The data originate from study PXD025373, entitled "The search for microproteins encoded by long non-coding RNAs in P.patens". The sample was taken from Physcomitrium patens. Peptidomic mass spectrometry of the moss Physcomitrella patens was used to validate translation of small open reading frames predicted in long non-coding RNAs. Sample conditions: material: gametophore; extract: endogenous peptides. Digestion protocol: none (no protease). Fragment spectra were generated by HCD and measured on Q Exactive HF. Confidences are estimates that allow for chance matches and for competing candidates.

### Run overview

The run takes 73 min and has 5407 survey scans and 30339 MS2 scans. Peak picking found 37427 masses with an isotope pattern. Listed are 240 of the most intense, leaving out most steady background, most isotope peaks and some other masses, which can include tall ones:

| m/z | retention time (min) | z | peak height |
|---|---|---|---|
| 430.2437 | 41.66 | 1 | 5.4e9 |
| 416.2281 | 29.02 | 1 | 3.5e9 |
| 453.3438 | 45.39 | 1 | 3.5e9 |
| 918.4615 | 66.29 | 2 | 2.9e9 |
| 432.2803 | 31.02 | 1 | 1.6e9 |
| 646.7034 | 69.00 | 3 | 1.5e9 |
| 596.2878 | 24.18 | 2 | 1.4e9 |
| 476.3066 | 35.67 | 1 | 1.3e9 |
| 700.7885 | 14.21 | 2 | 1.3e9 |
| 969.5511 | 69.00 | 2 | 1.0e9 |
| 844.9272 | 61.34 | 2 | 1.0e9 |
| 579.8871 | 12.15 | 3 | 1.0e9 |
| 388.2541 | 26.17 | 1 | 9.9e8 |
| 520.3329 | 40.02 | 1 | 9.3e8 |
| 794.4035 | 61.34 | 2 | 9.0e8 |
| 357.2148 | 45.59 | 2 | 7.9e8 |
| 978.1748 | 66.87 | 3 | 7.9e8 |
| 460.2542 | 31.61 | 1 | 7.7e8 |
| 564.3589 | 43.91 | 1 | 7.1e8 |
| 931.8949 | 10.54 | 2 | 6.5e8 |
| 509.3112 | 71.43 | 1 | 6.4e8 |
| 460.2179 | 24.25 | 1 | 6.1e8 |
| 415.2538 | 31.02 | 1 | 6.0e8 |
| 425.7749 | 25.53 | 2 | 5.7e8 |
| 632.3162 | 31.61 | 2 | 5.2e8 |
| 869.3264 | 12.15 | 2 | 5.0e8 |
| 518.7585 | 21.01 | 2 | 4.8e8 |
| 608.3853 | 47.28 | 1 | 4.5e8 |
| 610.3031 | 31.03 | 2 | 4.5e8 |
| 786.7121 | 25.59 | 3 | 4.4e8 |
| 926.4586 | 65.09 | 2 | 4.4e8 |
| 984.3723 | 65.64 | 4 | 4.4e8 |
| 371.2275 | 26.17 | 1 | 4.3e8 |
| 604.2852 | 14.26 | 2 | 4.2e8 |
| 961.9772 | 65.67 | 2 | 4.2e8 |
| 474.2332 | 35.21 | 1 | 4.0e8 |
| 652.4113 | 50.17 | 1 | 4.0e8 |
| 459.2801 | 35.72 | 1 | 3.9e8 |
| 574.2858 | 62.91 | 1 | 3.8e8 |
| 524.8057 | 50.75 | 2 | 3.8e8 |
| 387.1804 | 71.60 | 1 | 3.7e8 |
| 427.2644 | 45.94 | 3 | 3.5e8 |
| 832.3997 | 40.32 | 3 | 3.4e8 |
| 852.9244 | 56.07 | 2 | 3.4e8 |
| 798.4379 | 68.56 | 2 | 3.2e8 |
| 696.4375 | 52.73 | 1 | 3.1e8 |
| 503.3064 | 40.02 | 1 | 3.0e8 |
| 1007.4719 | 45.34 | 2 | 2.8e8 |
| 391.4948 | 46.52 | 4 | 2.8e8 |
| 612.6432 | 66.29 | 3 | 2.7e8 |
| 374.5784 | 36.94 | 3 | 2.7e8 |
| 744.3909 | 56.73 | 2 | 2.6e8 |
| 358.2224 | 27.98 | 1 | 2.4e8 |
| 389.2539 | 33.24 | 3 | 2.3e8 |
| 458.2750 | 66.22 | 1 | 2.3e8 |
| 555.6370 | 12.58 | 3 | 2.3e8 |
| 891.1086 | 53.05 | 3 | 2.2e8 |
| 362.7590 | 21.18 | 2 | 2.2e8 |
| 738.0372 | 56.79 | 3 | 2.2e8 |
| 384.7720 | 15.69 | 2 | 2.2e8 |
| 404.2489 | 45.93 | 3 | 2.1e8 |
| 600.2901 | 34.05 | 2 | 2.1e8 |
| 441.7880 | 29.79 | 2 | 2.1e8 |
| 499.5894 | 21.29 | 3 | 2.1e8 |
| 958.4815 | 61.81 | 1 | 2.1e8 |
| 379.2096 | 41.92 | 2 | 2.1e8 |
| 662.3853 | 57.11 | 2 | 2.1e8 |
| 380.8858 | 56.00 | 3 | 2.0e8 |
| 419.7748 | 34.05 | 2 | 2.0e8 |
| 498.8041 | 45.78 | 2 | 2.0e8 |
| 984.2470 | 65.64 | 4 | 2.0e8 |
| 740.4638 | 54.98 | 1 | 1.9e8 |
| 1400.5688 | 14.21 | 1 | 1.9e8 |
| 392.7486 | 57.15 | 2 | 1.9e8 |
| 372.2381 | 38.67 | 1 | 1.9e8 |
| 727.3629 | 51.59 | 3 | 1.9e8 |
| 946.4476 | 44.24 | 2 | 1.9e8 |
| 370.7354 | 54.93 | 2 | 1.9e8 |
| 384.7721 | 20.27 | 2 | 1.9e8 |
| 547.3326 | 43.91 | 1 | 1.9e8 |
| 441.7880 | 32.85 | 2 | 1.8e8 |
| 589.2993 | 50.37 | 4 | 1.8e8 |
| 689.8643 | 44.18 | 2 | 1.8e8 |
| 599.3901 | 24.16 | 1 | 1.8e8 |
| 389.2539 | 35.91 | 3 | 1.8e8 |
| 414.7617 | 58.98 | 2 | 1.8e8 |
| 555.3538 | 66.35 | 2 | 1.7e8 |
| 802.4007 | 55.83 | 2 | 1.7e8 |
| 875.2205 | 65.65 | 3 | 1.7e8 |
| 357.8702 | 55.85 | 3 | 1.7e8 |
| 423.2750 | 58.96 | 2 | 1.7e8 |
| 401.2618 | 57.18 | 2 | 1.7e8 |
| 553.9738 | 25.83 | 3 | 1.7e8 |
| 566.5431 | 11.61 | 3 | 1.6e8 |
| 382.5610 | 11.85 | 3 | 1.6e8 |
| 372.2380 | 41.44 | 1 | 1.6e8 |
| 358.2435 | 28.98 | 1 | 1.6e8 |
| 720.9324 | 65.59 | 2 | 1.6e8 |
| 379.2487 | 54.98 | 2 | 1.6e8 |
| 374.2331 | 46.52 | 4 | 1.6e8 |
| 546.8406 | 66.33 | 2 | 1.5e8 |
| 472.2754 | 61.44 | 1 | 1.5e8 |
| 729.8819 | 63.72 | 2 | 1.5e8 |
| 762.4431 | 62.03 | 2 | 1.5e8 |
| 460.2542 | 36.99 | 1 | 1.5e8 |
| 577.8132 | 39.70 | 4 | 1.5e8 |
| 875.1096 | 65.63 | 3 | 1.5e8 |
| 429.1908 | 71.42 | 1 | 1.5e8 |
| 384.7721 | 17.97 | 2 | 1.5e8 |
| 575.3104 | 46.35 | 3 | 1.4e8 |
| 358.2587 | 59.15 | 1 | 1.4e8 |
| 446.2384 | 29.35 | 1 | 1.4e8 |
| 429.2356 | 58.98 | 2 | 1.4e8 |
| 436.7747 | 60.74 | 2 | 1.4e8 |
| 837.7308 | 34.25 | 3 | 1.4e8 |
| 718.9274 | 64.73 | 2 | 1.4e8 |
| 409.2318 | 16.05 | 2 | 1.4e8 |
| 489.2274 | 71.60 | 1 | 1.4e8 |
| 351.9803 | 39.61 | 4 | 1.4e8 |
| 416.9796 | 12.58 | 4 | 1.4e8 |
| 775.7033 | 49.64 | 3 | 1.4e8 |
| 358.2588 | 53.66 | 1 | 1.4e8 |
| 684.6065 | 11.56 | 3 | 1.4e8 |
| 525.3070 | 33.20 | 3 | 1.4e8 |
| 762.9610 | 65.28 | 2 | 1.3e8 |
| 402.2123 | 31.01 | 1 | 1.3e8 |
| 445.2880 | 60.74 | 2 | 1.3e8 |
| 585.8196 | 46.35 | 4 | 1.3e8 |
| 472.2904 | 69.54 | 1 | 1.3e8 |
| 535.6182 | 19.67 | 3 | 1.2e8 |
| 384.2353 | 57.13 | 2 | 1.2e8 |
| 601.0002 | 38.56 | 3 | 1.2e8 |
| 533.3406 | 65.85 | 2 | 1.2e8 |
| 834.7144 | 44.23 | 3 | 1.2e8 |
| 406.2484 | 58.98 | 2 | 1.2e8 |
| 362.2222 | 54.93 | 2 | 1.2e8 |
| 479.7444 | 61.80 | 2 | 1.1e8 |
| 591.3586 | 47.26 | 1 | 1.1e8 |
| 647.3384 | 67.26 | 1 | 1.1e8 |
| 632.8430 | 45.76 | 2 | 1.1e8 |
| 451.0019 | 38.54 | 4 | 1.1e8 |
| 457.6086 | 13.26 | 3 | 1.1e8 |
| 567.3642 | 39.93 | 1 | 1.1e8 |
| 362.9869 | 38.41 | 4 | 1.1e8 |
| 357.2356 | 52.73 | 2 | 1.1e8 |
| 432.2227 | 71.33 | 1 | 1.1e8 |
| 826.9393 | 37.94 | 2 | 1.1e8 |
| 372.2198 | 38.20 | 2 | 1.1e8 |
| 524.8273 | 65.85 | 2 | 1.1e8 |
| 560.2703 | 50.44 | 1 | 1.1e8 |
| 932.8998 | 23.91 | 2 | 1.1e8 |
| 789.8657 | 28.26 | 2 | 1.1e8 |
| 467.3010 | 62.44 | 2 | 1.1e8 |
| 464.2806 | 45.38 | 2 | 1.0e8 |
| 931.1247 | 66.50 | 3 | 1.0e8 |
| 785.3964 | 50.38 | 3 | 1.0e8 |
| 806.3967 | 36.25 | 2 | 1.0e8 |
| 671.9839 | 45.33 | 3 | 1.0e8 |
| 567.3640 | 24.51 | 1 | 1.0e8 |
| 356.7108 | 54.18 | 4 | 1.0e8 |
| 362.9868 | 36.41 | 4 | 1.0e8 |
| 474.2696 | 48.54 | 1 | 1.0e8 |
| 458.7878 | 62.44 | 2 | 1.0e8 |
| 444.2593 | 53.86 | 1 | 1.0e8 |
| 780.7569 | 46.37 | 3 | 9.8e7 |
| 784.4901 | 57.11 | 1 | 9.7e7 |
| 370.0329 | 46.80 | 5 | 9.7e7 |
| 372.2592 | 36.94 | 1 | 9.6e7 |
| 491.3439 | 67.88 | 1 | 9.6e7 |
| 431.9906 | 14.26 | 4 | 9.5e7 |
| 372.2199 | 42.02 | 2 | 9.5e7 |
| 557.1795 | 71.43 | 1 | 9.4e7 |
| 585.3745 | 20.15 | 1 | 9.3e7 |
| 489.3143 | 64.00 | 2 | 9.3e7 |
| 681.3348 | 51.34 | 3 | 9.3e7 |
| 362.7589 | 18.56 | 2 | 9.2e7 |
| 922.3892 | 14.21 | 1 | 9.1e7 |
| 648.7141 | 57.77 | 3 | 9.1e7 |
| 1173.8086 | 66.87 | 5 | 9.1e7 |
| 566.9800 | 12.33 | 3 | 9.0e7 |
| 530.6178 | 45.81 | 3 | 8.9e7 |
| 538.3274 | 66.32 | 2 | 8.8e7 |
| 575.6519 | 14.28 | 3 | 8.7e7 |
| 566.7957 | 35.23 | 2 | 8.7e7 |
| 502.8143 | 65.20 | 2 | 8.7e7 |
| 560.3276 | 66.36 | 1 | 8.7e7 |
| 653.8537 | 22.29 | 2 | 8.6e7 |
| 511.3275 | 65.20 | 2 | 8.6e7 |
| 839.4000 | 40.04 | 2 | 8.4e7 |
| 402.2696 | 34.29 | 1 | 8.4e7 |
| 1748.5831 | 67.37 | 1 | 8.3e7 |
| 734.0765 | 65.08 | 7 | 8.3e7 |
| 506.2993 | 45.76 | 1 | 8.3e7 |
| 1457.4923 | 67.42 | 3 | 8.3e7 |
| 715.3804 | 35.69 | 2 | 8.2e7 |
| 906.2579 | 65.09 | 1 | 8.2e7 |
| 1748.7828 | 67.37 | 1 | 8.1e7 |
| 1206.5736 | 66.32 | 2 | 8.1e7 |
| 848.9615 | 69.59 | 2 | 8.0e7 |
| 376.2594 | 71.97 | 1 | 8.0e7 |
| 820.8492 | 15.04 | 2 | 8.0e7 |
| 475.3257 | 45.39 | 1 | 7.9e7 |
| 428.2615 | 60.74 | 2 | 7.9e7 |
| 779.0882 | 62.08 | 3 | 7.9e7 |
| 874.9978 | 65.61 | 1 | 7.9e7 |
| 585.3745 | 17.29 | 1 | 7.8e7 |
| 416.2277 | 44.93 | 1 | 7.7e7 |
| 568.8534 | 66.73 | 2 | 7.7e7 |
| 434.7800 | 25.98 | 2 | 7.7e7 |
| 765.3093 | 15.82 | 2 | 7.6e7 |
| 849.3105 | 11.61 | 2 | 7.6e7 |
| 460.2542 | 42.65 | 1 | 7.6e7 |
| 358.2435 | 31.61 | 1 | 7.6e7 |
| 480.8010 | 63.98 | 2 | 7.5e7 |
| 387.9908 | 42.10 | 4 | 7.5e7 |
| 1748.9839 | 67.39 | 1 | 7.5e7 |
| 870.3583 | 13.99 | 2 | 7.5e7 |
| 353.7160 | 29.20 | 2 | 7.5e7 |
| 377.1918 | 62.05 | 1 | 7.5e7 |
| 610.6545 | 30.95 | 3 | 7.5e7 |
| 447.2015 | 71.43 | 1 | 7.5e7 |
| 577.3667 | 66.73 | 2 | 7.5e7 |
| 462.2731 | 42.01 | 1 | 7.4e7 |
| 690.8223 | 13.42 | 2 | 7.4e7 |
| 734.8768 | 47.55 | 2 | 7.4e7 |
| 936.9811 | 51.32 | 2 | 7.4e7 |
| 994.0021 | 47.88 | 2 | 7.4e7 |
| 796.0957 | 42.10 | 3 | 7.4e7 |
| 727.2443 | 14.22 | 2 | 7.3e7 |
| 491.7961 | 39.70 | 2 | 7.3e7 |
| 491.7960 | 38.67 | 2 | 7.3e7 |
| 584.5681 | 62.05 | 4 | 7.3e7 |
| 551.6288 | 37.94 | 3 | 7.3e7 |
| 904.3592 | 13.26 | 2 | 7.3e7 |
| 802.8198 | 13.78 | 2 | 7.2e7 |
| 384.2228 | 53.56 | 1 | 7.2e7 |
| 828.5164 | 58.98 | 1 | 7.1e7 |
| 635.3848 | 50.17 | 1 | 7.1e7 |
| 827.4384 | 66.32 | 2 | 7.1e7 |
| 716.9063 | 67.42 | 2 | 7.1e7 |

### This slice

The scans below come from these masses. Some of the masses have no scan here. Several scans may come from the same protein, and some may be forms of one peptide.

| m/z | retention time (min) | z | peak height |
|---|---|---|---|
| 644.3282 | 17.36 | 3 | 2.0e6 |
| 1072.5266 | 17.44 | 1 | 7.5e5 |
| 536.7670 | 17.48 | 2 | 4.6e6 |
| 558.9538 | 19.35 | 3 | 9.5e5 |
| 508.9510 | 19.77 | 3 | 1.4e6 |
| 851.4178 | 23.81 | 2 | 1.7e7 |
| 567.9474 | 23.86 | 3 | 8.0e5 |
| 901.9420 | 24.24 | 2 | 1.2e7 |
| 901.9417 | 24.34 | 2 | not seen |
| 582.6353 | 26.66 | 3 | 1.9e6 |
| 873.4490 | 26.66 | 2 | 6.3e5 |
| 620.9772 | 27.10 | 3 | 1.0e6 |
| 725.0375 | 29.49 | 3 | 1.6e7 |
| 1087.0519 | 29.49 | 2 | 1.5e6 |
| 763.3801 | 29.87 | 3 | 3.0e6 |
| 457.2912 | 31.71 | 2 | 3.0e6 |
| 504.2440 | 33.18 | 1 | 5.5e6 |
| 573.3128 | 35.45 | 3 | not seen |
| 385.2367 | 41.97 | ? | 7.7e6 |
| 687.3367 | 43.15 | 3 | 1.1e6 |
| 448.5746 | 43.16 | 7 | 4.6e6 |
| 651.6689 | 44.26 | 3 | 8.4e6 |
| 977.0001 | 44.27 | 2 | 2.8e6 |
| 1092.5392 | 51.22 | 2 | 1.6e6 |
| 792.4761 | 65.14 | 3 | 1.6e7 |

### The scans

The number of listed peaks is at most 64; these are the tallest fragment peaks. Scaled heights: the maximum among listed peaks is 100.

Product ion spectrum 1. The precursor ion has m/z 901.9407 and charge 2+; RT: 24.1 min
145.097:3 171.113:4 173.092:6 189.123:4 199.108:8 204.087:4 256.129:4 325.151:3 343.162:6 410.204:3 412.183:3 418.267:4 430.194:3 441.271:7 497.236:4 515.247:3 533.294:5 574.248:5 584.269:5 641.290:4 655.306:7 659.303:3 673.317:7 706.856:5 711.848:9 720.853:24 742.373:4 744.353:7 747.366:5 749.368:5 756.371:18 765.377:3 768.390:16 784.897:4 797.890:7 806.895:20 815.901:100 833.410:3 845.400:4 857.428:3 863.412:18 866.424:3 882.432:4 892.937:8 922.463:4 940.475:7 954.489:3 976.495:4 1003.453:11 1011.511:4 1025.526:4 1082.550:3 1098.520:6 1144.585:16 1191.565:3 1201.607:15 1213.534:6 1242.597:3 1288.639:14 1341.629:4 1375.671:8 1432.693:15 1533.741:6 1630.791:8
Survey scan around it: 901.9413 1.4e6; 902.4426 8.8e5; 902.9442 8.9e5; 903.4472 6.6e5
Peaks accounted for:
  418.267 y(4)
  533.294 y(5)
  749.368 y(7)
  863.412 y(8)
  976.495 y(9)
  1144.585 y(11)
  1201.607 y(12)
  1288.639 y(13)
  1375.671 y(14)
  1432.693 y(15)
  1533.741 y(16)
  1630.791 y(17)
  815.901 y(17)(2+)
  866.424 y(18)(2+)
  173.092 b(2)
  515.247 b(6)
  659.303 b(8)
  940.475 b(11)
  806.895 b(17)(2+)
  845.400 y(8)-H2O
  410.204 b(5)-H2O
  497.236 b(6)-H2O
  584.269 b(7)-H2O
  641.290 b(8)-H2O
  922.463 b(11)-H2O
  797.890 b(17)-H2O(2+)
  833.410 b(18)-H2O(2+)
  145.097 a(2)
  892.937 parent-H2O(2+)
  171.113 VA internal
  199.108 TP internal
  256.129 PTG internal
  343.162 PTGS internal
  430.194 PTGSS internal
Best candidate: ATPTGSSGPAINTDDKVAT
Confidence: 0.99
Protein: CP12 domain-containing protein (LOC112295962, A9T5W2)

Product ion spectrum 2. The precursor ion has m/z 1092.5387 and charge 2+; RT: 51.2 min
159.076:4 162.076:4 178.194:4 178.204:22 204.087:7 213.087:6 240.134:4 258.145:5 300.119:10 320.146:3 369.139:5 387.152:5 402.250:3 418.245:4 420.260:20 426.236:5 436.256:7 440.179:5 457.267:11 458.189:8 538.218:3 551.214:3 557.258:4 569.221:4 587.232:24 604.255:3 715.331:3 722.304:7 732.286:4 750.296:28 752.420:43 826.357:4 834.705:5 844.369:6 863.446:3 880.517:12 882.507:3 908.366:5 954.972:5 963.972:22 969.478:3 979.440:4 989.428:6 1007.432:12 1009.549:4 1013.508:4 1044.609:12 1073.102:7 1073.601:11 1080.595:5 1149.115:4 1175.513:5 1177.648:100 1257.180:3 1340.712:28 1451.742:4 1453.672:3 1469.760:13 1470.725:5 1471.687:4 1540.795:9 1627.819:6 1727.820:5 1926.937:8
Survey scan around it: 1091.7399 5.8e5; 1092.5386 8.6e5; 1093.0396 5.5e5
Peaks accounted for:
  457.267 y(4)
  752.420 y(7)
  880.517 y(8)
  1009.549 y(9)
  1080.595 y(10)
  1177.648 y(11)
  1340.712 y(12)
  1469.760 y(13)
  1540.795 y(14)
  1627.819 y(15)
  1926.937 y(18)
  963.972 y(18)(2+)
  1013.508 y(19)(2+)
  159.076 b(2)
  258.145 b(3)
  557.258 b(6)
  715.331 b(8)
  844.369 b(9)
  1007.432 b(10)
  1175.513 b(12)
  1727.820 b(17)
  969.478 b(19)(2+)
  1451.742 y(13)-H2O
  954.972 y(18)-H2O(2+)
  240.134 b(3)-H2O
  826.357 b(9)-H2O
  989.428 b(10)-H2O
  979.440 a(10)
  213.087 PD internal
  300.119 PDS internal
  387.152 PDSS internal
  426.236 PAEK internal
  458.189 PDSSA internal
  587.232 PDSSAE internal
Best candidate: SAVPDSSAEYPAEKPPTPLLD
Confidence: 0.99
Protein: 1-deoxy-D-xylulose-5-phosphate synthase (LOC112273705, A9RQM1)

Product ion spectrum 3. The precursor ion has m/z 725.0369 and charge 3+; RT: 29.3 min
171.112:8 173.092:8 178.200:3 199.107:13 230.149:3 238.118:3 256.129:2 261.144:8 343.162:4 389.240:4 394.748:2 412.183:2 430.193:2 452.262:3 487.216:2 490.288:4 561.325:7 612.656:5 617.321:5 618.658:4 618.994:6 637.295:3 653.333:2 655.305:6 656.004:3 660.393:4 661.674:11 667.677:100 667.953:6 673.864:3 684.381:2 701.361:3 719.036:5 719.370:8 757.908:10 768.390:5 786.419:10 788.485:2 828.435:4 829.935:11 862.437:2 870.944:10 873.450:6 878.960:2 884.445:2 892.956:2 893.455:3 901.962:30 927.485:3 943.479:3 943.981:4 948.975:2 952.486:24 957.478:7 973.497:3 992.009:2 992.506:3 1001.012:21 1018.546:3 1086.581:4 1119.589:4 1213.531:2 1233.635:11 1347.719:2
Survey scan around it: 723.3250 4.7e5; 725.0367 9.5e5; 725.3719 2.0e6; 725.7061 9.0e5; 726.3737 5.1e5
Relative to scan 1, this peptide measures about 370.22 Da heavier. Recurring here: scan 1's b(2). Moved by the same mass, divided by the ion's charge: that scan's y(4) to 788.485 (y(7) here), y(7) to 1119.589 (y(10) here), y(8) to 1233.635 (y(11) here), y(17)(2+) to 1001.012 (y(20)(2+) here).
Peaks accounted for:
  261.144 y(2)
  389.240 y(3)
  490.288 y(4)
  561.325 y(5)
  660.393 y(6)
  788.485 y(7)
  394.748 y(7)(2+)
  452.262 y(8)(2+)
  1018.546 y(9)
  1119.589 y(10)
  1233.635 y(11)
  617.321 y(11)(2+)
  673.864 y(12)(2+)
  757.908 y(14)(2+)
  786.419 y(15)(2+)
  829.935 y(16)(2+)
  873.450 y(17)(2+)
  901.962 y(18)(2+)
  952.486 y(19)(2+)
  1001.012 y(20)(2+)
  667.677 y(20)(3+)
  701.361 y(21)(3+)
  173.092 b(2)
  892.956 y(18)-H2O(2+)
  893.455 y(18)-NH3(2+)
  943.479 y(19)-H2O(2+)
  943.981 y(19)-NH3(2+)
  992.009 y(20)-H2O(2+)
  992.506 y(20)-NH3(2+)
  719.036 parent-H2O(3+)
  719.370 parent-NH3(3+)
  171.112 VA internal
  199.107 TP internal
  230.149 TK internal
  238.118 PTG-H2O internal
  256.129 PTG internal
  343.162 PTGS internal
  430.193 PTGSS internal
  487.216 PTGSSG internal
Best candidate: ATPTGSSGPAINTDDKVATKIE
Confidence: 0.99
Protein: CP12 domain-containing protein (LOC112295962, A9T5W2)

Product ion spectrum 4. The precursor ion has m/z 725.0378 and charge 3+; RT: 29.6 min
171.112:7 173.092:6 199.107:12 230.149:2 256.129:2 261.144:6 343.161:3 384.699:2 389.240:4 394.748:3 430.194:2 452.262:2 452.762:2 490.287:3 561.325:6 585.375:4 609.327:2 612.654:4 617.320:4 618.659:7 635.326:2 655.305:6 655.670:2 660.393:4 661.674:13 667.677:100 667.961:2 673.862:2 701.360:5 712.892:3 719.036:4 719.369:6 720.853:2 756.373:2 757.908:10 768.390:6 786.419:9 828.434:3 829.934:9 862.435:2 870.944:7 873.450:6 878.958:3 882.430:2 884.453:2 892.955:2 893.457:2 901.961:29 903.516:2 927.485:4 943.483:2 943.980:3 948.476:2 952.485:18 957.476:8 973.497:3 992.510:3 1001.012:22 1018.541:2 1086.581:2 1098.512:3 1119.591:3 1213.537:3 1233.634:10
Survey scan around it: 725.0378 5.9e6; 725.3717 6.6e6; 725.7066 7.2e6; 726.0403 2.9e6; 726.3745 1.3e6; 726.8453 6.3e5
The same precursor as scan 3 and at about the same time. The peaks in common include that scan's y(15)(2+), y(16)(2+), y(17)(2+), y(18)(2+), y(19)(2+), y(20)(2+), y(20)(3+) and y(21)(3+).
Peaks accounted for:
  261.144 y(2)
  389.240 y(3)
  490.287 y(4)
  561.325 y(5)
  660.393 y(6)
  394.748 y(7)(2+)
  903.516 y(8)
  452.262 y(8)(2+)
  1018.541 y(9)
  1119.591 y(10)
  1233.634 y(11)
  617.320 y(11)(2+)
  673.862 y(12)(2+)
  757.908 y(14)(2+)
  786.419 y(15)(2+)
  829.934 y(16)(2+)
  873.450 y(17)(2+)
  901.961 y(18)(2+)
  952.485 y(19)(2+)
  635.326 y(19)(3+)
  1001.012 y(20)(2+)
  667.677 y(20)(3+)
  701.360 y(21)(3+)
  173.092 b(2)
  892.955 y(18)-H2O(2+)
  943.483 y(19)-H2O(2+)
  943.980 y(19)-NH3(2+)
  948.476 b(20)-NH3(2+)
  719.036 parent-H2O(3+)
  719.369 parent-NH3(3+)
  171.112 VA internal
  199.107 TP internal
  230.149 TK internal
  256.129 PTG internal
  343.161 PTGS internal
  430.194 PTGSS internal
  452.762 y(8)(2+) 13C
  893.457 y(18)-H2O(2+) 13C
Best candidate: ATPTGSSGPAINTDDKVATKIE
Confidence: 0.99
Protein: CP12 domain-containing protein (LOC112295962, A9T5W2)

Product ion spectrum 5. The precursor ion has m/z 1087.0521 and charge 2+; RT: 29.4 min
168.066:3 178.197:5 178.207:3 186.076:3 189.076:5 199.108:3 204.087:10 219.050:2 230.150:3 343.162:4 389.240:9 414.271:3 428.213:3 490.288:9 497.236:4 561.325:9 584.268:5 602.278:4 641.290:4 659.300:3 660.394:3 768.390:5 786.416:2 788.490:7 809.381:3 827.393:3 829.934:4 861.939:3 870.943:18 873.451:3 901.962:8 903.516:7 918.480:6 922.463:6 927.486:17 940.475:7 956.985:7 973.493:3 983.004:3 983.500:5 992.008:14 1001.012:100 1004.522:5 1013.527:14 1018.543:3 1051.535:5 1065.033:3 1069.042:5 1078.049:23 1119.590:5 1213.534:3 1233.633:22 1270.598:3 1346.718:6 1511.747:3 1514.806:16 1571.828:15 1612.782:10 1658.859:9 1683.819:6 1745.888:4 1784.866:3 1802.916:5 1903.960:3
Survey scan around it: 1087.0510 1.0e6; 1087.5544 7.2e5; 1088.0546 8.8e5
Same neutral mass as scan 3, at another charge and at about the same time. The peaks in common include that scan's y(9), y(10), y(11), y(15)(2+), y(16)(2+), y(17)(2+), y(18)(2+) and y(20)(2+).
Peaks accounted for:
  389.240 y(3)
  490.288 y(4)
  561.325 y(5)
  660.394 y(6)
  788.490 y(7)
  903.516 y(8)
  1018.543 y(9)
  1119.590 y(10)
  1233.633 y(11)
  1346.718 y(12)
  1514.806 y(14)
  1571.828 y(15)
  786.416 y(15)(2+)
  1658.859 y(16)
  829.934 y(16)(2+)
  1745.888 y(17)
  873.451 y(17)(2+)
  1802.916 y(18)
  901.962 y(18)(2+)
  1903.960 y(19)
  1001.012 y(20)(2+)
  1051.535 y(21)(2+)
  428.213 b(5)
  602.278 b(7)
  659.300 b(8)
  827.393 b(10)
  940.475 b(11)
  1270.598 b(14)
  1612.782 b(17)
  1683.819 b(18)
  1784.866 b(19)
  956.985 b(20)(2+)
  1013.527 b(21)(2+)
  992.008 y(20)-H2O(2+)
  497.236 b(6)-H2O
  584.268 b(7)-H2O
  641.290 b(8)-H2O
  809.381 b(10)-H2O
  922.463 b(11)-H2O
  1004.522 b(21)-H2O(2+)
  1078.049 parent-H2O(2+)
  199.108 TP internal
  230.150 TK internal
  343.162 PTGS internal
  414.271 ATKI internal
Best candidate: ATPTGSSGPAINTDDKVATKIE
Confidence: 0.99
Protein: CP12 domain-containing protein (LOC112295962, A9T5W2)

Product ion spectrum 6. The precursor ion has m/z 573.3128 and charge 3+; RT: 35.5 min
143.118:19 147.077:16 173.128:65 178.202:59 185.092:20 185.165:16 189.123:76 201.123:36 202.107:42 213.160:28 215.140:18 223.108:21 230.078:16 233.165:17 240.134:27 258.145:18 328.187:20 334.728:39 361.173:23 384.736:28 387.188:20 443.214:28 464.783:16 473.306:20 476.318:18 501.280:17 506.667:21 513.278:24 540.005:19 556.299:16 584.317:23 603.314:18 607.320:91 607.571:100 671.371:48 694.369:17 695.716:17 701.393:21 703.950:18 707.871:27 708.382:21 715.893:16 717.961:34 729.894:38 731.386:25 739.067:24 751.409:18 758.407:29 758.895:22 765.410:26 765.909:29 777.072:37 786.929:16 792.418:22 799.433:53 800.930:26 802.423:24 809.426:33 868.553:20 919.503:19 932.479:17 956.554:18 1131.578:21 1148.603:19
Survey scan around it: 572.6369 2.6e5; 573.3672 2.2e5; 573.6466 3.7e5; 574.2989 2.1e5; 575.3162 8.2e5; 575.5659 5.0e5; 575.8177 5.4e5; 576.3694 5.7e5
Peaks accounted for:
  189.123 y(2)
  701.393 y(7)
  919.503 y(9)
  258.145 b(3)
  387.188 b(4)
  671.371 b(7)
  799.433 b(8)
  1131.578 b(11)
  694.369 b(13)(2+)
  729.894 b(14)(2+)
  765.410 b(15)(2+)
  800.930 b(16)(2+)
  240.134 b(3)-H2O
  792.418 b(16)-NH3(2+)
  765.909 b(15)(2+) 13C
Best candidate: GSIEKGVQFANKQAAAV
Confidence: 0.99
Protein: malate dehydrogenase (LOC112294408, A0A2K1J2Y5)

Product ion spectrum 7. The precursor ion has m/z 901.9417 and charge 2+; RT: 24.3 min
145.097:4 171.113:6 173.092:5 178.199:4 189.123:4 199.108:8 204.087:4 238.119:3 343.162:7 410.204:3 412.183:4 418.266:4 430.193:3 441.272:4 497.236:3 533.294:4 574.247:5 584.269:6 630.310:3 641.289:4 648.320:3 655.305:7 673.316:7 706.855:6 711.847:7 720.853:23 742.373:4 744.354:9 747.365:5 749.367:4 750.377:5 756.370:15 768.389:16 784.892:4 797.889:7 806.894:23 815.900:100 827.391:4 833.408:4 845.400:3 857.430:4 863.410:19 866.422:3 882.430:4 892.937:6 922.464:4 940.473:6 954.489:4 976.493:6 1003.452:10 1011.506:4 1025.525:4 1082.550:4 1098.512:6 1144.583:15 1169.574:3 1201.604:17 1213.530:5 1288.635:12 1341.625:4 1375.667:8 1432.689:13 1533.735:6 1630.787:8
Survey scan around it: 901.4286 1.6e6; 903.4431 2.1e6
The same precursor as scan 1 and at about the same time. Recurring here: that scan's y(12), y(13), y(14), y(15), y(16), y(17), y(17)(2+) and y(18)(2+).
Peaks accounted for:
  418.266 y(4)
  533.294 y(5)
  648.320 y(6)
  749.367 y(7)
  863.410 y(8)
  976.493 y(9)
  1144.583 y(11)
  1201.604 y(12)
  1288.635 y(13)
  1375.667 y(14)
  1432.689 y(15)
  1533.735 y(16)
  1630.787 y(17)
  815.900 y(17)(2+)
  866.422 y(18)(2+)
  173.092 b(2)
  827.391 b(10)
  940.473 b(11)
  806.894 b(17)(2+)
  630.310 y(6)-H2O
  845.400 y(8)-H2O
  410.204 b(5)-H2O
  497.236 b(6)-H2O
  584.269 b(7)-H2O
  641.289 b(8)-H2O
  922.464 b(11)-H2O
  797.889 b(17)-H2O(2+)
  833.408 b(18)-H2O(2+)
  145.097 a(2)
  892.937 parent-H2O(2+)
  171.113 VA internal
  199.108 TP internal
  343.162 PTGS internal
  430.193 PTGSS internal
Best candidate: ATPTGSSGPAINTDDKVAT
Confidence: 0.99
Protein: CP12 domain-containing protein (LOC112295962, A9T5W2)

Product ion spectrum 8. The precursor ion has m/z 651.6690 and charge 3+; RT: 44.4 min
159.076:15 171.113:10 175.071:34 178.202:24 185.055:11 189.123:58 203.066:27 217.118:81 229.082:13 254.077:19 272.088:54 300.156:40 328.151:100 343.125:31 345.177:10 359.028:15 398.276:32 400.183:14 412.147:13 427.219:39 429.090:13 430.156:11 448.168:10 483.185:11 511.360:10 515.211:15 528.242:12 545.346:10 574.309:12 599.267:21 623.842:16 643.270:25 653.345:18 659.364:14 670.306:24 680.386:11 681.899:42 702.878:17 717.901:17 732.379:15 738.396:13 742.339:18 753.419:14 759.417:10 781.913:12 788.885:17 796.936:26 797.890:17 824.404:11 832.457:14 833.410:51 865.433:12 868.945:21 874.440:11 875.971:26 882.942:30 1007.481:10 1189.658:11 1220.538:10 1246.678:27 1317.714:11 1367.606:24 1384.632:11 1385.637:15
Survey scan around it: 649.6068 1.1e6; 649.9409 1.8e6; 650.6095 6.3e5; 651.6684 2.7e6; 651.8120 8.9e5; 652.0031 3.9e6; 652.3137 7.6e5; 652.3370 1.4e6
Peaks accounted for:
  189.123 y(2)
  717.901 y(15)(2+)
  753.419 y(16)(2+)
  796.936 y(17)(2+)
  832.457 y(18)(2+)
  875.971 y(19)(2+)
  203.066 b(2)
  448.168 b(5)
  1220.538 b(14)
  1367.606 b(15)
  797.890 b(17)(2+)
  833.410 b(18)(2+)
  882.942 b(19)(2+)
  171.113 y(2)-H2O
  680.386 y(14)-H2O(2+)
  185.055 b(2)-H2O
  272.088 b(3)-H2O
  343.125 b(4)-H2O
  430.156 b(5)-H2O
  788.885 b(17)-H2O(2+)
  824.404 b(18)-H2O(2+)
  175.071 a(2)
  398.276 KVAV internal
Best candidate: DSSASAGPKSGSSTFKVAVLG
Confidence: 0.99
Protein: malate dehydrogenase (LOC112294408, A0A2K1J2Y5)

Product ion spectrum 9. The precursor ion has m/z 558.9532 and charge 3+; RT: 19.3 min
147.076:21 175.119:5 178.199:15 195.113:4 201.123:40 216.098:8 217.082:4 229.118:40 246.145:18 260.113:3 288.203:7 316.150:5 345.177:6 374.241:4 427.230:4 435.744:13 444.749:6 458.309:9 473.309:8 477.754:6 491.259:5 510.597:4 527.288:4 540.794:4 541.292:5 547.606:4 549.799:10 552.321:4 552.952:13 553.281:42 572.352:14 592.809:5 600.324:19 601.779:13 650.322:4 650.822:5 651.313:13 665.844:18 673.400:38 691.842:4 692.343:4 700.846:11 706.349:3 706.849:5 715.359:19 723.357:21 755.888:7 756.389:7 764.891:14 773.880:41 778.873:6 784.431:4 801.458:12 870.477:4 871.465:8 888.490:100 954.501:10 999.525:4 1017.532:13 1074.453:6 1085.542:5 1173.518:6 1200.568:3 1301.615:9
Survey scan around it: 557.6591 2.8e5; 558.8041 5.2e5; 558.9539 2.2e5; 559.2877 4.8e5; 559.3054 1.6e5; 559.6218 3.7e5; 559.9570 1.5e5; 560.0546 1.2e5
Peaks accounted for:
  147.076 y(1)
  246.145 y(2)
  374.241 y(3)
  473.309 y(4)
  600.324 y(11)(2+)
  665.844 y(12)(2+)
  723.357 y(13)(2+)
  773.880 y(14)(2+)
  345.177 b(3)
  601.779 b(11)(2+)
  1301.615 b(12)
  651.313 b(12)(2+)
  715.359 b(13)(2+)
  764.891 b(14)(2+)
  229.118 y(2)-NH3
  706.349 b(13)-H2O(2+)
  706.849 b(13)-NH3(2+)
  755.888 b(14)-H2O(2+)
  552.952 parent-H2O(3+)
  553.281 parent-NH3(3+)
  217.082 TD internal
  756.389 b(14)-H2O(2+) 13C
Best candidate: KTDMPGVRSDDVKVQ
Confidence: 0.99
Protein: SHSP domain-containing protein (LOC112296068, A0A2K1IZB6)

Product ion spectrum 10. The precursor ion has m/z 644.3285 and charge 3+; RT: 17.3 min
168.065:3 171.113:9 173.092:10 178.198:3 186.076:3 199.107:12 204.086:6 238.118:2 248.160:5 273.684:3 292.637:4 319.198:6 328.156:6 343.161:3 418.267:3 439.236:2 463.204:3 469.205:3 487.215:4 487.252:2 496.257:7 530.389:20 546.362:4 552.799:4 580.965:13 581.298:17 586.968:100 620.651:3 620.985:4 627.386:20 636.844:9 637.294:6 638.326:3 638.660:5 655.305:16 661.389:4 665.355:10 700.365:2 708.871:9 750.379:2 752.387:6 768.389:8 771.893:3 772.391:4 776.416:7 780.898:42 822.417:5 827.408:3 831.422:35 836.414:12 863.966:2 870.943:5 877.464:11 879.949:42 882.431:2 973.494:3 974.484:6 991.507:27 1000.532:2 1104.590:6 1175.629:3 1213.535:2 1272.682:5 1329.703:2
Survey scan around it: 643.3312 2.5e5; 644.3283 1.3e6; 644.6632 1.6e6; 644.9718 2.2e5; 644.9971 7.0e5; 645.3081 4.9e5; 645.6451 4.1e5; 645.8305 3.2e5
Compared with scan 7, the neutral mass is about 128.09 Da heavier. The peaks in common include that scan's b(2). Moved by the same mass: that scan's y(4) to 546.362 (y(5) here), y(5) to 661.389 (y(6) here), y(6) to 776.416 (y(7) here), y(7) to 877.464 (y(8) here), y(8) to 991.507 (y(9) here).
Peaks accounted for:
  248.160 y(2)
  319.198 y(3)
  418.267 y(4)
  546.362 y(5)
  273.684 y(5)(2+)
  661.389 y(6)
  776.416 y(7)
  877.464 y(8)
  439.236 y(8)(2+)
  991.507 y(9)
  496.257 y(9)(2+)
  1104.590 y(10)
  552.799 y(10)(2+)
  1175.629 y(11)
  1272.682 y(12)
  636.844 y(12)(2+)
  1329.703 y(13)
  665.355 y(13)(2+)
  708.871 y(14)(2+)
  752.387 y(15)(2+)
  780.898 y(16)(2+)
  831.422 y(17)(2+)
  879.949 y(18)(2+)
  586.968 y(18)(3+)
  620.651 y(19)(3+)
  173.092 b(2)
  973.494 y(9)-H2O
  974.484 y(9)-NH3
  487.252 y(9)-H2O(2+)
  700.365 y(14)-NH3(2+)
  771.893 y(16)-H2O(2+)
  772.391 y(16)-NH3(2+)
  822.417 y(17)-H2O(2+)
  870.943 y(18)-H2O(2+)
  638.326 parent-H2O(3+)
  638.660 parent-NH3(3+)
  171.113 VA internal
  199.107 TP internal
  343.161 PTGS internal
  487.215 PTGSSG internal
  620.985 y(19)(3+) 13C
Best candidate: ATPTGSSGPAINTDDKVATK
Confidence: 0.99
Protein: CP12 domain-containing protein (LOC112295962, A9T5W2)

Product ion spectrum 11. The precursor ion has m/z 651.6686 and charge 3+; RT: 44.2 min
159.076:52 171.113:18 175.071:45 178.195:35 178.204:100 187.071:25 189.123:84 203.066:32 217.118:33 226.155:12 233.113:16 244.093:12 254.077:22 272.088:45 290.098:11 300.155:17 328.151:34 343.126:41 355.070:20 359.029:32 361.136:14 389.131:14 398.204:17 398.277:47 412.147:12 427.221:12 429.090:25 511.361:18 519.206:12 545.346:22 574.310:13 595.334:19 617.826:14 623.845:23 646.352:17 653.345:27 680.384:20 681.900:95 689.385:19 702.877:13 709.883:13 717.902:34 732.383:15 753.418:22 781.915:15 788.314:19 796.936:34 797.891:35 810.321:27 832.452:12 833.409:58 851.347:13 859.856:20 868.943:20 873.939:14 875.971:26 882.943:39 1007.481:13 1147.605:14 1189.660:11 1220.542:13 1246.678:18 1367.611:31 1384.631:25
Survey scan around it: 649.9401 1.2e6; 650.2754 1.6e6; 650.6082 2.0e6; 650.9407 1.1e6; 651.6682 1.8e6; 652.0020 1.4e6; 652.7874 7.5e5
The same precursor as scan 8 and at about the same time. The peaks in common include scan 8's b(18)(2+), b(19)(2+), y(2), y(15)(2+), y(16)(2+), y(17)(2+), y(18)(2+) and y(19)(2+).
Peaks accounted for:
  189.123 y(2)
  689.385 y(14)(2+)
  717.902 y(15)(2+)
  753.418 y(16)(2+)
  796.936 y(17)(2+)
  832.452 y(18)(2+)
  875.971 y(19)(2+)
  203.066 b(2)
  290.098 b(3)
  361.136 b(4)
  519.206 b(6)
  1220.542 b(14)
  1367.611 b(15)
  797.891 b(17)(2+)
  833.409 b(18)(2+)
  882.943 b(19)(2+)
  171.113 y(2)-H2O
  680.384 y(14)-H2O(2+)
  272.088 b(3)-H2O
  343.126 b(4)-H2O
  873.939 b(19)-H2O(2+)
  175.071 a(2)
  398.277 KVAV internal
Best candidate: DSSASAGPKSGSSTFKVAVLG
Confidence: 0.99
Protein: malate dehydrogenase (LOC112294408, A0A2K1J2Y5)

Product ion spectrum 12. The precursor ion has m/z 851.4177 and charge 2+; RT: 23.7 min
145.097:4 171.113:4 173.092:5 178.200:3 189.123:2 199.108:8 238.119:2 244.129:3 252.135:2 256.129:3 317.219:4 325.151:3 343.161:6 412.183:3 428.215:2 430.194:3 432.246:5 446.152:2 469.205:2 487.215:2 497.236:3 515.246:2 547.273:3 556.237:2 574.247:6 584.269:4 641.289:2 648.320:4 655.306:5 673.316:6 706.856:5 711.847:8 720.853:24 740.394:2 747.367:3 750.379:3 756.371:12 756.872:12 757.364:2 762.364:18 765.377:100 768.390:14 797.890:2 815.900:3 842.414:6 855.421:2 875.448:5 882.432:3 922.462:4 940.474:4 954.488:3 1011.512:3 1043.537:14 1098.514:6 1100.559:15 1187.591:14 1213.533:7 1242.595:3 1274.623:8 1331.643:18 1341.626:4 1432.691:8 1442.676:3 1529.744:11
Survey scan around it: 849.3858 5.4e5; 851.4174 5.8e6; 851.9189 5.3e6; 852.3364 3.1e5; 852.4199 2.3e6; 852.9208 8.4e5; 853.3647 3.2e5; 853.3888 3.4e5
Against scan 1, the neutral mass is about 101.05 Da lighter. Shared peaks include that scan's b(2), b(6) and b(11). Shifted by that mass: that scan's y(4) to 317.219 (y(3) here), y(5) to 432.246 (y(4) here), y(7) to 648.320 (y(6) here), y(8) to 762.364 (y(7) here), y(9) to 875.448 (y(8) here).
Peaks accounted for:
  189.123 y(2)
  317.219 y(3)
  432.246 y(4)
  547.273 y(5)
  648.320 y(6)
  762.364 y(7)
  875.448 y(8)
  1043.537 y(10)
  1100.559 y(11)
  1187.591 y(12)
  1274.623 y(13)
  1331.643 y(14)
  1432.691 y(15)
  1529.744 y(16)
  765.377 y(16)(2+)
  815.900 y(17)(2+)
  173.092 b(2)
  428.215 b(5)
  515.246 b(6)
  940.474 b(11)
  757.364 b(16)(2+)
  171.113 y(2)-H2O
  756.371 y(16)-H2O(2+)
  252.135 b(3)-H2O
  497.236 b(6)-H2O
  584.269 b(7)-H2O
  641.289 b(8)-H2O
  922.462 b(11)-H2O
  797.890 b(17)-H2O(2+)
  145.097 a(2)
  842.414 parent-H2O(2+)
  199.108 TP internal
  238.119 PTG-H2O internal
  244.129 DK internal
  256.129 PTG internal
  343.161 PTGS internal
  430.194 PTGSS internal
  446.152 NTDD internal
  487.215 PTGSSG internal
  756.872 y(16)-H2O(2+) 13C
Best candidate: ATPTGSSGPAINTDDKVA
Confidence: 0.99
Protein: CP12 domain-containing protein (LOC112295962, A9T5W2)

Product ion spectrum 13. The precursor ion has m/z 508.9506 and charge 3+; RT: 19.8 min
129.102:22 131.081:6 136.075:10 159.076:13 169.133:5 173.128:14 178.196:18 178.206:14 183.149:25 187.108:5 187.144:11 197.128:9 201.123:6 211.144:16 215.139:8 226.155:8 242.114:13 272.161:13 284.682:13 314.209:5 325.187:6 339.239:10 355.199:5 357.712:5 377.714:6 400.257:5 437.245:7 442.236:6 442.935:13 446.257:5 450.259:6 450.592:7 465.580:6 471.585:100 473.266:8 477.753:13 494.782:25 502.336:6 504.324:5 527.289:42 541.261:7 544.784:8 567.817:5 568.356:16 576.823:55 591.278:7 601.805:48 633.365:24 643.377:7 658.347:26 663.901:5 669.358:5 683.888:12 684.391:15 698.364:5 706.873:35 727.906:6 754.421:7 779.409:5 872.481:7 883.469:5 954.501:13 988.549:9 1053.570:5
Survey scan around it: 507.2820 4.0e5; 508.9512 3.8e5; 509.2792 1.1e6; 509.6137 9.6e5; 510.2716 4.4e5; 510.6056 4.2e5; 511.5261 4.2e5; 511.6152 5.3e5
Peaks accounted for:
  502.336 y(5)
  754.421 y(7)
  377.714 y(7)(2+)
  883.469 y(8)
  442.236 y(8)(2+)
  954.501 y(9)
  477.753 y(9)(2+)
  1053.570 y(10)
  527.289 y(10)(2+)
  576.823 y(11)(2+)
  633.365 y(12)(2+)
  683.888 y(13)(2+)
  159.076 b(2)
  129.102 y(1)-H2O
  567.817 y(11)-H2O(2+)
  242.114 b(3)-H2O
  355.199 b(4)-H2O
  131.081 a(2)
  314.209 TLV internal
  684.391 y(13)(2+) 13C
Best candidate: ASTLVVAEHDGGKLK
Confidence: 0.99
Protein: Electron transfer flavoprotein subunit alpha (LOC112292646, A9TCZ3)
Further peaks fit a co-eluting peptide: IPINTDASADKKPVG/3 at m/z 509.28, with b(2) 211.144, y(3) 272.161, y(4) 400.257, y(6) 643.377, y(9) 872.481

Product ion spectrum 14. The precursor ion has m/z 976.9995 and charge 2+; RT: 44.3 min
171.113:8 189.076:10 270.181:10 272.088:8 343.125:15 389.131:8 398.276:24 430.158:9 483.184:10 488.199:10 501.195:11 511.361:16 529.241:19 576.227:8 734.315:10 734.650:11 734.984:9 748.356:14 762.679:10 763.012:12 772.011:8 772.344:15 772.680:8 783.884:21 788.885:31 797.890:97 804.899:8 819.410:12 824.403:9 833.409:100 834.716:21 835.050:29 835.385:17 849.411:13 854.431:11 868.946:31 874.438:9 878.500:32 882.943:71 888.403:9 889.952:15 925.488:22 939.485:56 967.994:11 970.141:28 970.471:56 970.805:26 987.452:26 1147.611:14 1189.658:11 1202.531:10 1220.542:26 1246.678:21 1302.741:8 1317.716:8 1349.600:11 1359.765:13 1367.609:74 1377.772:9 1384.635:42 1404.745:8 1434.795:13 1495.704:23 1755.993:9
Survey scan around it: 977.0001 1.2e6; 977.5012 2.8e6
The same neutral mass as scan 11, in a different charge state and at about the same time. The peaks in common include scan 11's b(14), b(15), b(17)(2+), b(18)(2+) and b(19)(2+).
Peaks accounted for:
  1377.772 y(14)
  1434.795 y(15)
  576.227 b(7)
  888.403 b(10)
  1220.542 b(14)
  1367.609 b(15)
  1495.704 b(16)
  748.356 b(16)(2+)
  797.890 b(17)(2+)
  833.409 b(18)(2+)
  882.943 b(19)(2+)
  939.485 b(20)(2+)
  171.113 y(2)-H2O
  270.181 y(3)-H2O
  1359.765 y(14)-H2O
  272.088 b(3)-H2O
  343.125 b(4)-H2O
  430.158 b(5)-H2O
  501.195 b(6)-H2O
  1202.531 b(14)-H2O
  1349.600 b(15)-H2O
  788.885 b(17)-H2O(2+)
  824.403 b(18)-H2O(2+)
  874.438 b(19)-NH3(2+)
  967.994 parent-H2O(2+)
  398.276 KVAV internal
Best candidate: DSSASAGPKSGSSTFKVAVLG
Confidence: 0.99
Protein: malate dehydrogenase (LOC112294408, A0A2K1J2Y5)

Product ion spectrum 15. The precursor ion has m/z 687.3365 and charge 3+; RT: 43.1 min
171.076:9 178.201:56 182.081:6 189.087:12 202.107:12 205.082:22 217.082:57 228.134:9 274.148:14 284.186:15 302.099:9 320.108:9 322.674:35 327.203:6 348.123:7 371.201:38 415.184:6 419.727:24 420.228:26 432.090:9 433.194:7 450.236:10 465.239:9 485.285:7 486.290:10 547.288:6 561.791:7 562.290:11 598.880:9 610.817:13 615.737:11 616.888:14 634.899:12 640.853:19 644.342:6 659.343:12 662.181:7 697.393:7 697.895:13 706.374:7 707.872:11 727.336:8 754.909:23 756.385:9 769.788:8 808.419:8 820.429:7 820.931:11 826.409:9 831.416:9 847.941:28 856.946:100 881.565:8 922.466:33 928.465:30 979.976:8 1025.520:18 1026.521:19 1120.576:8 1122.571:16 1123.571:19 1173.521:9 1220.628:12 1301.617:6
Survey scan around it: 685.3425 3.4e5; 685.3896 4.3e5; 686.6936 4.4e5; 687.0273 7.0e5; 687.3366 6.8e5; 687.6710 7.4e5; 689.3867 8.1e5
Peaks accounted for:
  205.082 y(2)
  320.108 y(3)
  433.194 y(4)
  808.419 y(15)(2+)
  856.946 y(16)(2+)
  922.466 y(17)(2+)
  979.976 y(18)(2+)
  217.082 b(2)
  348.123 b(3)
  1173.521 b(11)
  1301.617 b(12)
  928.465 b(17)(2+)
  302.099 y(3)-H2O
  415.184 y(4)-H2O
  847.941 y(16)-H2O(2+)
  189.087 a(2)
  327.203 VQV internal
Best candidate: TDMPGVRSDDVKVQVIDGE
Confidence: 0.99
Protein: SHSP domain-containing protein (LOC112296068, A0A2K1IZB6)

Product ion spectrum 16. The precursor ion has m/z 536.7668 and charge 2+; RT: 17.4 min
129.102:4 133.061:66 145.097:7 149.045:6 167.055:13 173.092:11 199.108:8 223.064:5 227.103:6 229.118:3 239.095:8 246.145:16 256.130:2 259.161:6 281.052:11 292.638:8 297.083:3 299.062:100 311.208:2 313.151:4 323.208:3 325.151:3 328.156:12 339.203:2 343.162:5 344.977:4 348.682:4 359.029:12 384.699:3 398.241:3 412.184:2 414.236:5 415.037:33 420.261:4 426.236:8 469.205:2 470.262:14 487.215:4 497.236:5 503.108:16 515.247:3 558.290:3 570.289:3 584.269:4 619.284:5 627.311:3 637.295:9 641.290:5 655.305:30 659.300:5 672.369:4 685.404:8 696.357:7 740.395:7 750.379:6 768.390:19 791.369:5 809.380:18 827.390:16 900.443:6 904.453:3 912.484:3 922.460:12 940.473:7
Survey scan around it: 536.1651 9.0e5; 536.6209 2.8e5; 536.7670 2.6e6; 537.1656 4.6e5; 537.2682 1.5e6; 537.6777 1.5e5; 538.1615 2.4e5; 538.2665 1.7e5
Relative to scan 12, the neutral mass is about 629.30 Da lighter. Shared peaks include that scan's b(2), b(6) and b(11). Shifted by that mass: that scan's y(7) to 133.061 (y(1) here), y(8) to 246.145 (y(2) here), y(10) to 414.236 (y(4) here), y(12) to 558.290 (y(6) here), y(16) to 900.443 (y(10) here).
Peaks accounted for:
  133.061 y(1)
  246.145 y(2)
  414.236 y(4)
  558.290 y(6)
  900.443 y(10)
  173.092 b(2)
  515.247 b(6)
  659.300 b(8)
  827.390 b(10)
  940.473 b(11)
  229.118 y(2)-NH3
  627.311 y(7)-H2O
  497.236 b(6)-H2O
  584.269 b(7)-H2O
  641.290 b(8)-H2O
  809.380 b(10)-H2O
  922.460 b(11)-H2O
  145.097 a(2)
  912.484 a(11)
  256.130 PTG internal
  313.151 SGPA internal
  339.203 GPAI internal
  343.162 PTGS internal
  487.215 PTGSSG internal
Best candidate: ATPTGSSGPAIN
Confidence: 0.90
Protein: CP12 domain-containing protein (LOC112295962, A9T5W2)

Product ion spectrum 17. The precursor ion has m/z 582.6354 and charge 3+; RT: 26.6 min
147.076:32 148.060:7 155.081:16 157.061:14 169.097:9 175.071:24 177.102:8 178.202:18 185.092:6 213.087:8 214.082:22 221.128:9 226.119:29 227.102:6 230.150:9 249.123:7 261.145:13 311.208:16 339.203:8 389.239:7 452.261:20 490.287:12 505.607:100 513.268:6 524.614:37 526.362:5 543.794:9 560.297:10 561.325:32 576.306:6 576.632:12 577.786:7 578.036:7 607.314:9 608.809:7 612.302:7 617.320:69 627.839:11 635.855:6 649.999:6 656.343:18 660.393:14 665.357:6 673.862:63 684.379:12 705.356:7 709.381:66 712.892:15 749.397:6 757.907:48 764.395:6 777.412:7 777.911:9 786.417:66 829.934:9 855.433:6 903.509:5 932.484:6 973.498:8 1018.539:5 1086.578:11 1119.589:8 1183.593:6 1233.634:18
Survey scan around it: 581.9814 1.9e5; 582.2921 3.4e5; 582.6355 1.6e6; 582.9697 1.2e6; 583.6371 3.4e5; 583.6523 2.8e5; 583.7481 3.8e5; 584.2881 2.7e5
Relative to scan 3, this peptide measures about 427.20 Da lighter. Shared peaks include that scan's y(9), y(10), y(11), y(11)(2+), y(12)(2+), y(14)(2+), y(15)(2+) and y(16)(2+).
Peaks accounted for:
  148.060 y(1)
  261.145 y(2)
  389.239 y(3)
  490.287 y(4)
  561.325 y(5)
  660.393 y(6)
  903.509 y(8)
  452.261 y(8)(2+)
  1018.539 y(9)
  1119.589 y(10)
  560.297 y(10)(2+)
  1233.634 y(11)
  617.320 y(11)(2+)
  673.862 y(12)(2+)
  709.381 y(13)(2+)
  757.907 y(14)(2+)
  505.607 y(14)(3+)
  786.417 y(15)(2+)
  524.614 y(15)(3+)
  829.934 y(16)(2+)
  175.071 b(2)
  513.268 b(6)
  608.809 y(11)-NH3(2+)
  749.397 y(14)-NH3(2+)
  777.412 y(15)-H2O(2+)
  777.911 y(15)-NH3(2+)
  157.061 b(2)-H2O
  214.082 b(3)-H2O
  147.076 a(2)
  576.632 parent-H2O(3+)
  155.081 GP internal
  169.097 PA internal
  226.119 GPA internal
  230.150 TK internal
  339.203 GPAI internal
  612.302 PAINTD internal
Best candidate: SSGPAINTDDKVATKIE
Confidence: 0.99
Protein: CP12 domain-containing protein (LOC112295962, A9T5W2)

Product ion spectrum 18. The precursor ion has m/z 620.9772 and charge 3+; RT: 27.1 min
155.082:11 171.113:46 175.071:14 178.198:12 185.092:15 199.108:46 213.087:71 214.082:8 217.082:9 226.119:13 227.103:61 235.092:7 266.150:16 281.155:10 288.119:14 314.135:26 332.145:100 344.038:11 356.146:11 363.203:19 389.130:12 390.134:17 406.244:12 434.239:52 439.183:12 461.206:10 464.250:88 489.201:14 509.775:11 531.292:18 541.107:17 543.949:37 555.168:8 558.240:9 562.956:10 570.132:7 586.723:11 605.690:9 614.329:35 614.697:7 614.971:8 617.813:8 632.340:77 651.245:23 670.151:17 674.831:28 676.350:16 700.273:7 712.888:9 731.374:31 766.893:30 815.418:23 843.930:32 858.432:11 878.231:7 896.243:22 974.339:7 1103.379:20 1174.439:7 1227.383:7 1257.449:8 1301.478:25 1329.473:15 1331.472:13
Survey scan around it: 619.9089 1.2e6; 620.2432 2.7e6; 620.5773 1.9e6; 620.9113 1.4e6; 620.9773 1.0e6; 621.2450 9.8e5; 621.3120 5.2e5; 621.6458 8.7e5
Against scan 17, this peptide measures about 115.03 Da heavier. Recurring here: that scan's b(2). Shifted by that mass, divided by the ion's charge: that scan's y(5) to 676.350 (y(6) here), y(8)(2+) to 509.775 (y(9)(2+) here), y(10)(2+) to 617.813 (y(11)(2+) here), y(11)(2+) to 674.831 (y(12)(2+) here), y(12)(2+) to 731.374 (y(13)(2+) here).
Peaks accounted for:
  676.350 y(6)
  509.775 y(9)(2+)
  617.813 y(11)(2+)
  674.831 y(12)(2+)
  731.374 y(13)(2+)
  766.893 y(14)(2+)
  815.418 y(15)(2+)
  543.949 y(15)(3+)
  843.930 y(16)(2+)
  562.956 y(16)(3+)
  175.071 b(2)
  214.082 b(3)-H2O
  614.971 parent-H2O(3+)
Best candidate: SSGPAINTDDKVATKIED
Confidence: 0.90
Protein: CP12 domain-containing protein (LOC112295962, A9T5W2)

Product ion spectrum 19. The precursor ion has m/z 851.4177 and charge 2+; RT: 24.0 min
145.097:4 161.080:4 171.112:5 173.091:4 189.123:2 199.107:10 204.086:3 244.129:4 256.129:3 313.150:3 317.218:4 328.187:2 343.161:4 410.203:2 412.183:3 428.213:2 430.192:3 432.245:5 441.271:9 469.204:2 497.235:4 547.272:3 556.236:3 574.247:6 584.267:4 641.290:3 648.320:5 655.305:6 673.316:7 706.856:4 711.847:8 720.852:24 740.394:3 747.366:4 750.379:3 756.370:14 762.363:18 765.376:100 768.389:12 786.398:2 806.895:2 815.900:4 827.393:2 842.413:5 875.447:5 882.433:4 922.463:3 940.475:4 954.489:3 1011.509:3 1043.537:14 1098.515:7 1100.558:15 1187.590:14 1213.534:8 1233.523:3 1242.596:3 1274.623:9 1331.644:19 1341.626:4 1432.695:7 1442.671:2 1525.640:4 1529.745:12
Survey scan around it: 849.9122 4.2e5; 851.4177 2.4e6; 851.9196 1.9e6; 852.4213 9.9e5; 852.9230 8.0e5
Same precursor as scan 12 and at about the same time. The peaks in common include scan 12's y(11), y(12), y(13), y(14), y(15), y(16), y(16)(2+) and y(17)(2+).
Peaks accounted for:
  189.123 y(2)
  317.218 y(3)
  432.245 y(4)
  547.272 y(5)
  648.320 y(6)
  762.363 y(7)
  875.447 y(8)
  1043.537 y(10)
  1100.558 y(11)
  1187.590 y(12)
  1274.623 y(13)
  1331.644 y(14)
  1432.695 y(15)
  1529.745 y(16)
  765.376 y(16)(2+)
  815.900 y(17)(2+)
  173.091 b(2)
  428.213 b(5)
  827.393 b(10)
  940.475 b(11)
  806.895 b(17)(2+)
  171.112 y(2)-H2O
  756.370 y(16)-H2O(2+)
  410.203 b(5)-H2O
  497.235 b(6)-H2O
  584.267 b(7)-H2O
  641.290 b(8)-H2O
  922.463 b(11)-H2O
  145.097 a(2)
  842.413 parent-H2O(2+)
  199.107 TP internal
  244.129 DK internal
  256.129 PTG internal
  313.150 SGPA internal
  343.161 PTGS internal
  430.192 PTGSS internal
Best candidate: ATPTGSSGPAINTDDKVA
Confidence: 0.99
Protein: CP12 domain-containing protein (LOC112295962, A9T5W2)

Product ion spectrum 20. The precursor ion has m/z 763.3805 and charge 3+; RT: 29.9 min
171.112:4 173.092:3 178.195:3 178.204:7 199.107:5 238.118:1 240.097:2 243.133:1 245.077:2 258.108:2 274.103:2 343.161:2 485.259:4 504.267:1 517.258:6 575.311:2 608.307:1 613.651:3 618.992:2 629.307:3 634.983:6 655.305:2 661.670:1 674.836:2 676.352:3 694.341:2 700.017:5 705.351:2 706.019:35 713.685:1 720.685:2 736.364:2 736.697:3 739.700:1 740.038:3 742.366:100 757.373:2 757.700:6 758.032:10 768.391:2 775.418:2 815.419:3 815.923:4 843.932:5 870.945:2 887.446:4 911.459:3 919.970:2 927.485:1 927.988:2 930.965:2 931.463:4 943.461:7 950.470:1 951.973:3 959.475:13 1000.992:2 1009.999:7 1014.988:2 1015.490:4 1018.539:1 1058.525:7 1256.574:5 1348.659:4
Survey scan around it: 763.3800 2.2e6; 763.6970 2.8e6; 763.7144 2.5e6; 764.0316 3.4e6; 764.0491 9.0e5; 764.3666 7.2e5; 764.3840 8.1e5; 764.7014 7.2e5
Against scan 4, this peptide measures about 115.03 Da heavier. The peaks in common include scan 4's b(2). Shifted by that mass: that scan's y(3) to 504.267 (y(4) here), y(5) to 676.352 (y(6) here), y(6) to 775.418 (y(7) here), y(8) to 1018.539 (y(9) here), y(11) to 1348.659 (y(12) here).
Peaks accounted for:
  504.267 y(4)
  676.352 y(6)
  775.418 y(7)
  1018.539 y(9)
  1348.659 y(12)
  674.836 y(12)(2+)
  815.419 y(15)(2+)
  843.932 y(16)(2+)
  887.446 y(17)(2+)
  930.965 y(18)(2+)
  959.475 y(19)(2+)
  1009.999 y(20)(2+)
  1058.525 y(21)(2+)
  706.019 y(21)(3+)
  739.700 y(22)(3+)
  173.092 b(2)
  245.077 y(2)-H2O
  950.470 y(19)-H2O(2+)
  1000.992 y(20)-H2O(2+)
  757.700 parent-NH3(3+)
  343.161 PTGS internal
  740.038 y(22)(3+) 13C
  758.032 parent-NH3(3+) 13C
  815.923 y(15)(2+) 13C
  931.463 y(18)(2+) 13C
Best candidate: ATPTGSSGPAINTDDKVATKIED
Confidence: 0.99
Protein: CP12 domain-containing protein (LOC112295962, A9T5W2)

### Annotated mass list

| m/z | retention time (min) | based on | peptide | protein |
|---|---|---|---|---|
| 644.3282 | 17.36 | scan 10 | ATPTGSSGPAINTDDKVATK | CP12 domain-containing protein (A9T5W2) |
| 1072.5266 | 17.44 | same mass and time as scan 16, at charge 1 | ATPTGSSGPAIN | CP12 domain-containing protein (A9T5W2) |
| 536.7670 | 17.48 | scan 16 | ATPTGSSGPAIN | CP12 domain-containing protein (A9T5W2) |
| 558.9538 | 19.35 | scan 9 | KTDMPGVRSDDVKVQ | SHSP domain-containing protein (A0A2K1IZB6) |
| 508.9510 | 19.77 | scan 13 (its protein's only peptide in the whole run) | ASTLVVAEHDGGKLK | Electron transfer flavoprotein subunit alpha (A9TCZ3) (rests on one peptide) |
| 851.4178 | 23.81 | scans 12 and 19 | ATPTGSSGPAINTDDKVA | CP12 domain-containing protein (A9T5W2) |
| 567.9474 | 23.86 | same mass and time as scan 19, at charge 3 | ATPTGSSGPAINTDDKVA | CP12 domain-containing protein (A9T5W2) |
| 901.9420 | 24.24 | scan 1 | ATPTGSSGPAINTDDKVAT | CP12 domain-containing protein (A9T5W2) |
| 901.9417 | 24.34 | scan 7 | ATPTGSSGPAINTDDKVAT | CP12 domain-containing protein (A9T5W2) |
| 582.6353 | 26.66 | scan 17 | SSGPAINTDDKVATKIE | CP12 domain-containing protein (A9T5W2) |
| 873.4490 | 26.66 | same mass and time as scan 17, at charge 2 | SSGPAINTDDKVATKIE | CP12 domain-containing protein (A9T5W2) |
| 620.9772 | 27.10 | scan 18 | SSGPAINTDDKVATKIED | CP12 domain-containing protein (A9T5W2) |
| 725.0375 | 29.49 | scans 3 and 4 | ATPTGSSGPAINTDDKVATKIE | CP12 domain-containing protein (A9T5W2) |
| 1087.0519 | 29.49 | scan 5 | ATPTGSSGPAINTDDKVATKIE | CP12 domain-containing protein (A9T5W2) |
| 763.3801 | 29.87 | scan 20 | ATPTGSSGPAINTDDKVATKIED | CP12 domain-containing protein (A9T5W2) |
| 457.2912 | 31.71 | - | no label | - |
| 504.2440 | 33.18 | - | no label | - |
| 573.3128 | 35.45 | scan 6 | GSIEKGVQFANKQAAAV | malate dehydrogenase (A0A2K1J2Y5) |
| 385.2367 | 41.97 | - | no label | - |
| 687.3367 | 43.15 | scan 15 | TDMPGVRSDDVKVQVIDGE | SHSP domain-containing protein (A0A2K1IZB6) |
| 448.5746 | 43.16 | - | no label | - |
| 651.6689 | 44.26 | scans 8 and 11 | DSSASAGPKSGSSTFKVAVLG | malate dehydrogenase (A0A2K1J2Y5) |
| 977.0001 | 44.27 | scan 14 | DSSASAGPKSGSSTFKVAVLG | malate dehydrogenase (A0A2K1J2Y5) |
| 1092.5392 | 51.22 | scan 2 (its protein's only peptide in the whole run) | SAVPDSSAEYPAEKPPTPLLD | 1-deoxy-D-xylulose-5-phosphate synthase (A9RQM1) (rests on one peptide) |
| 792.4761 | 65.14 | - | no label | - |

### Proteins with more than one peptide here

- Scans 1, 3, 4, 5, 7, 10, 12, 16, 17, 18, 19 and 20: 8 peptides of CP12 domain-containing protein (LOC112295962, A9T5W2). These scans cover residues 51-73 of its 126 residues.
- Scans 6, 8, 11 and 14: 2 peptides of malate dehydrogenase (LOC112294408, A0A2K1J2Y5). These scans cover residues 86-106 and 402-418 of its 418 residues.
- Scans 9 and 15: 2 peptides of SHSP domain-containing protein (LOC112296068, A0A2K1IZB6). These scans cover residues 61-80 of its 155 residues.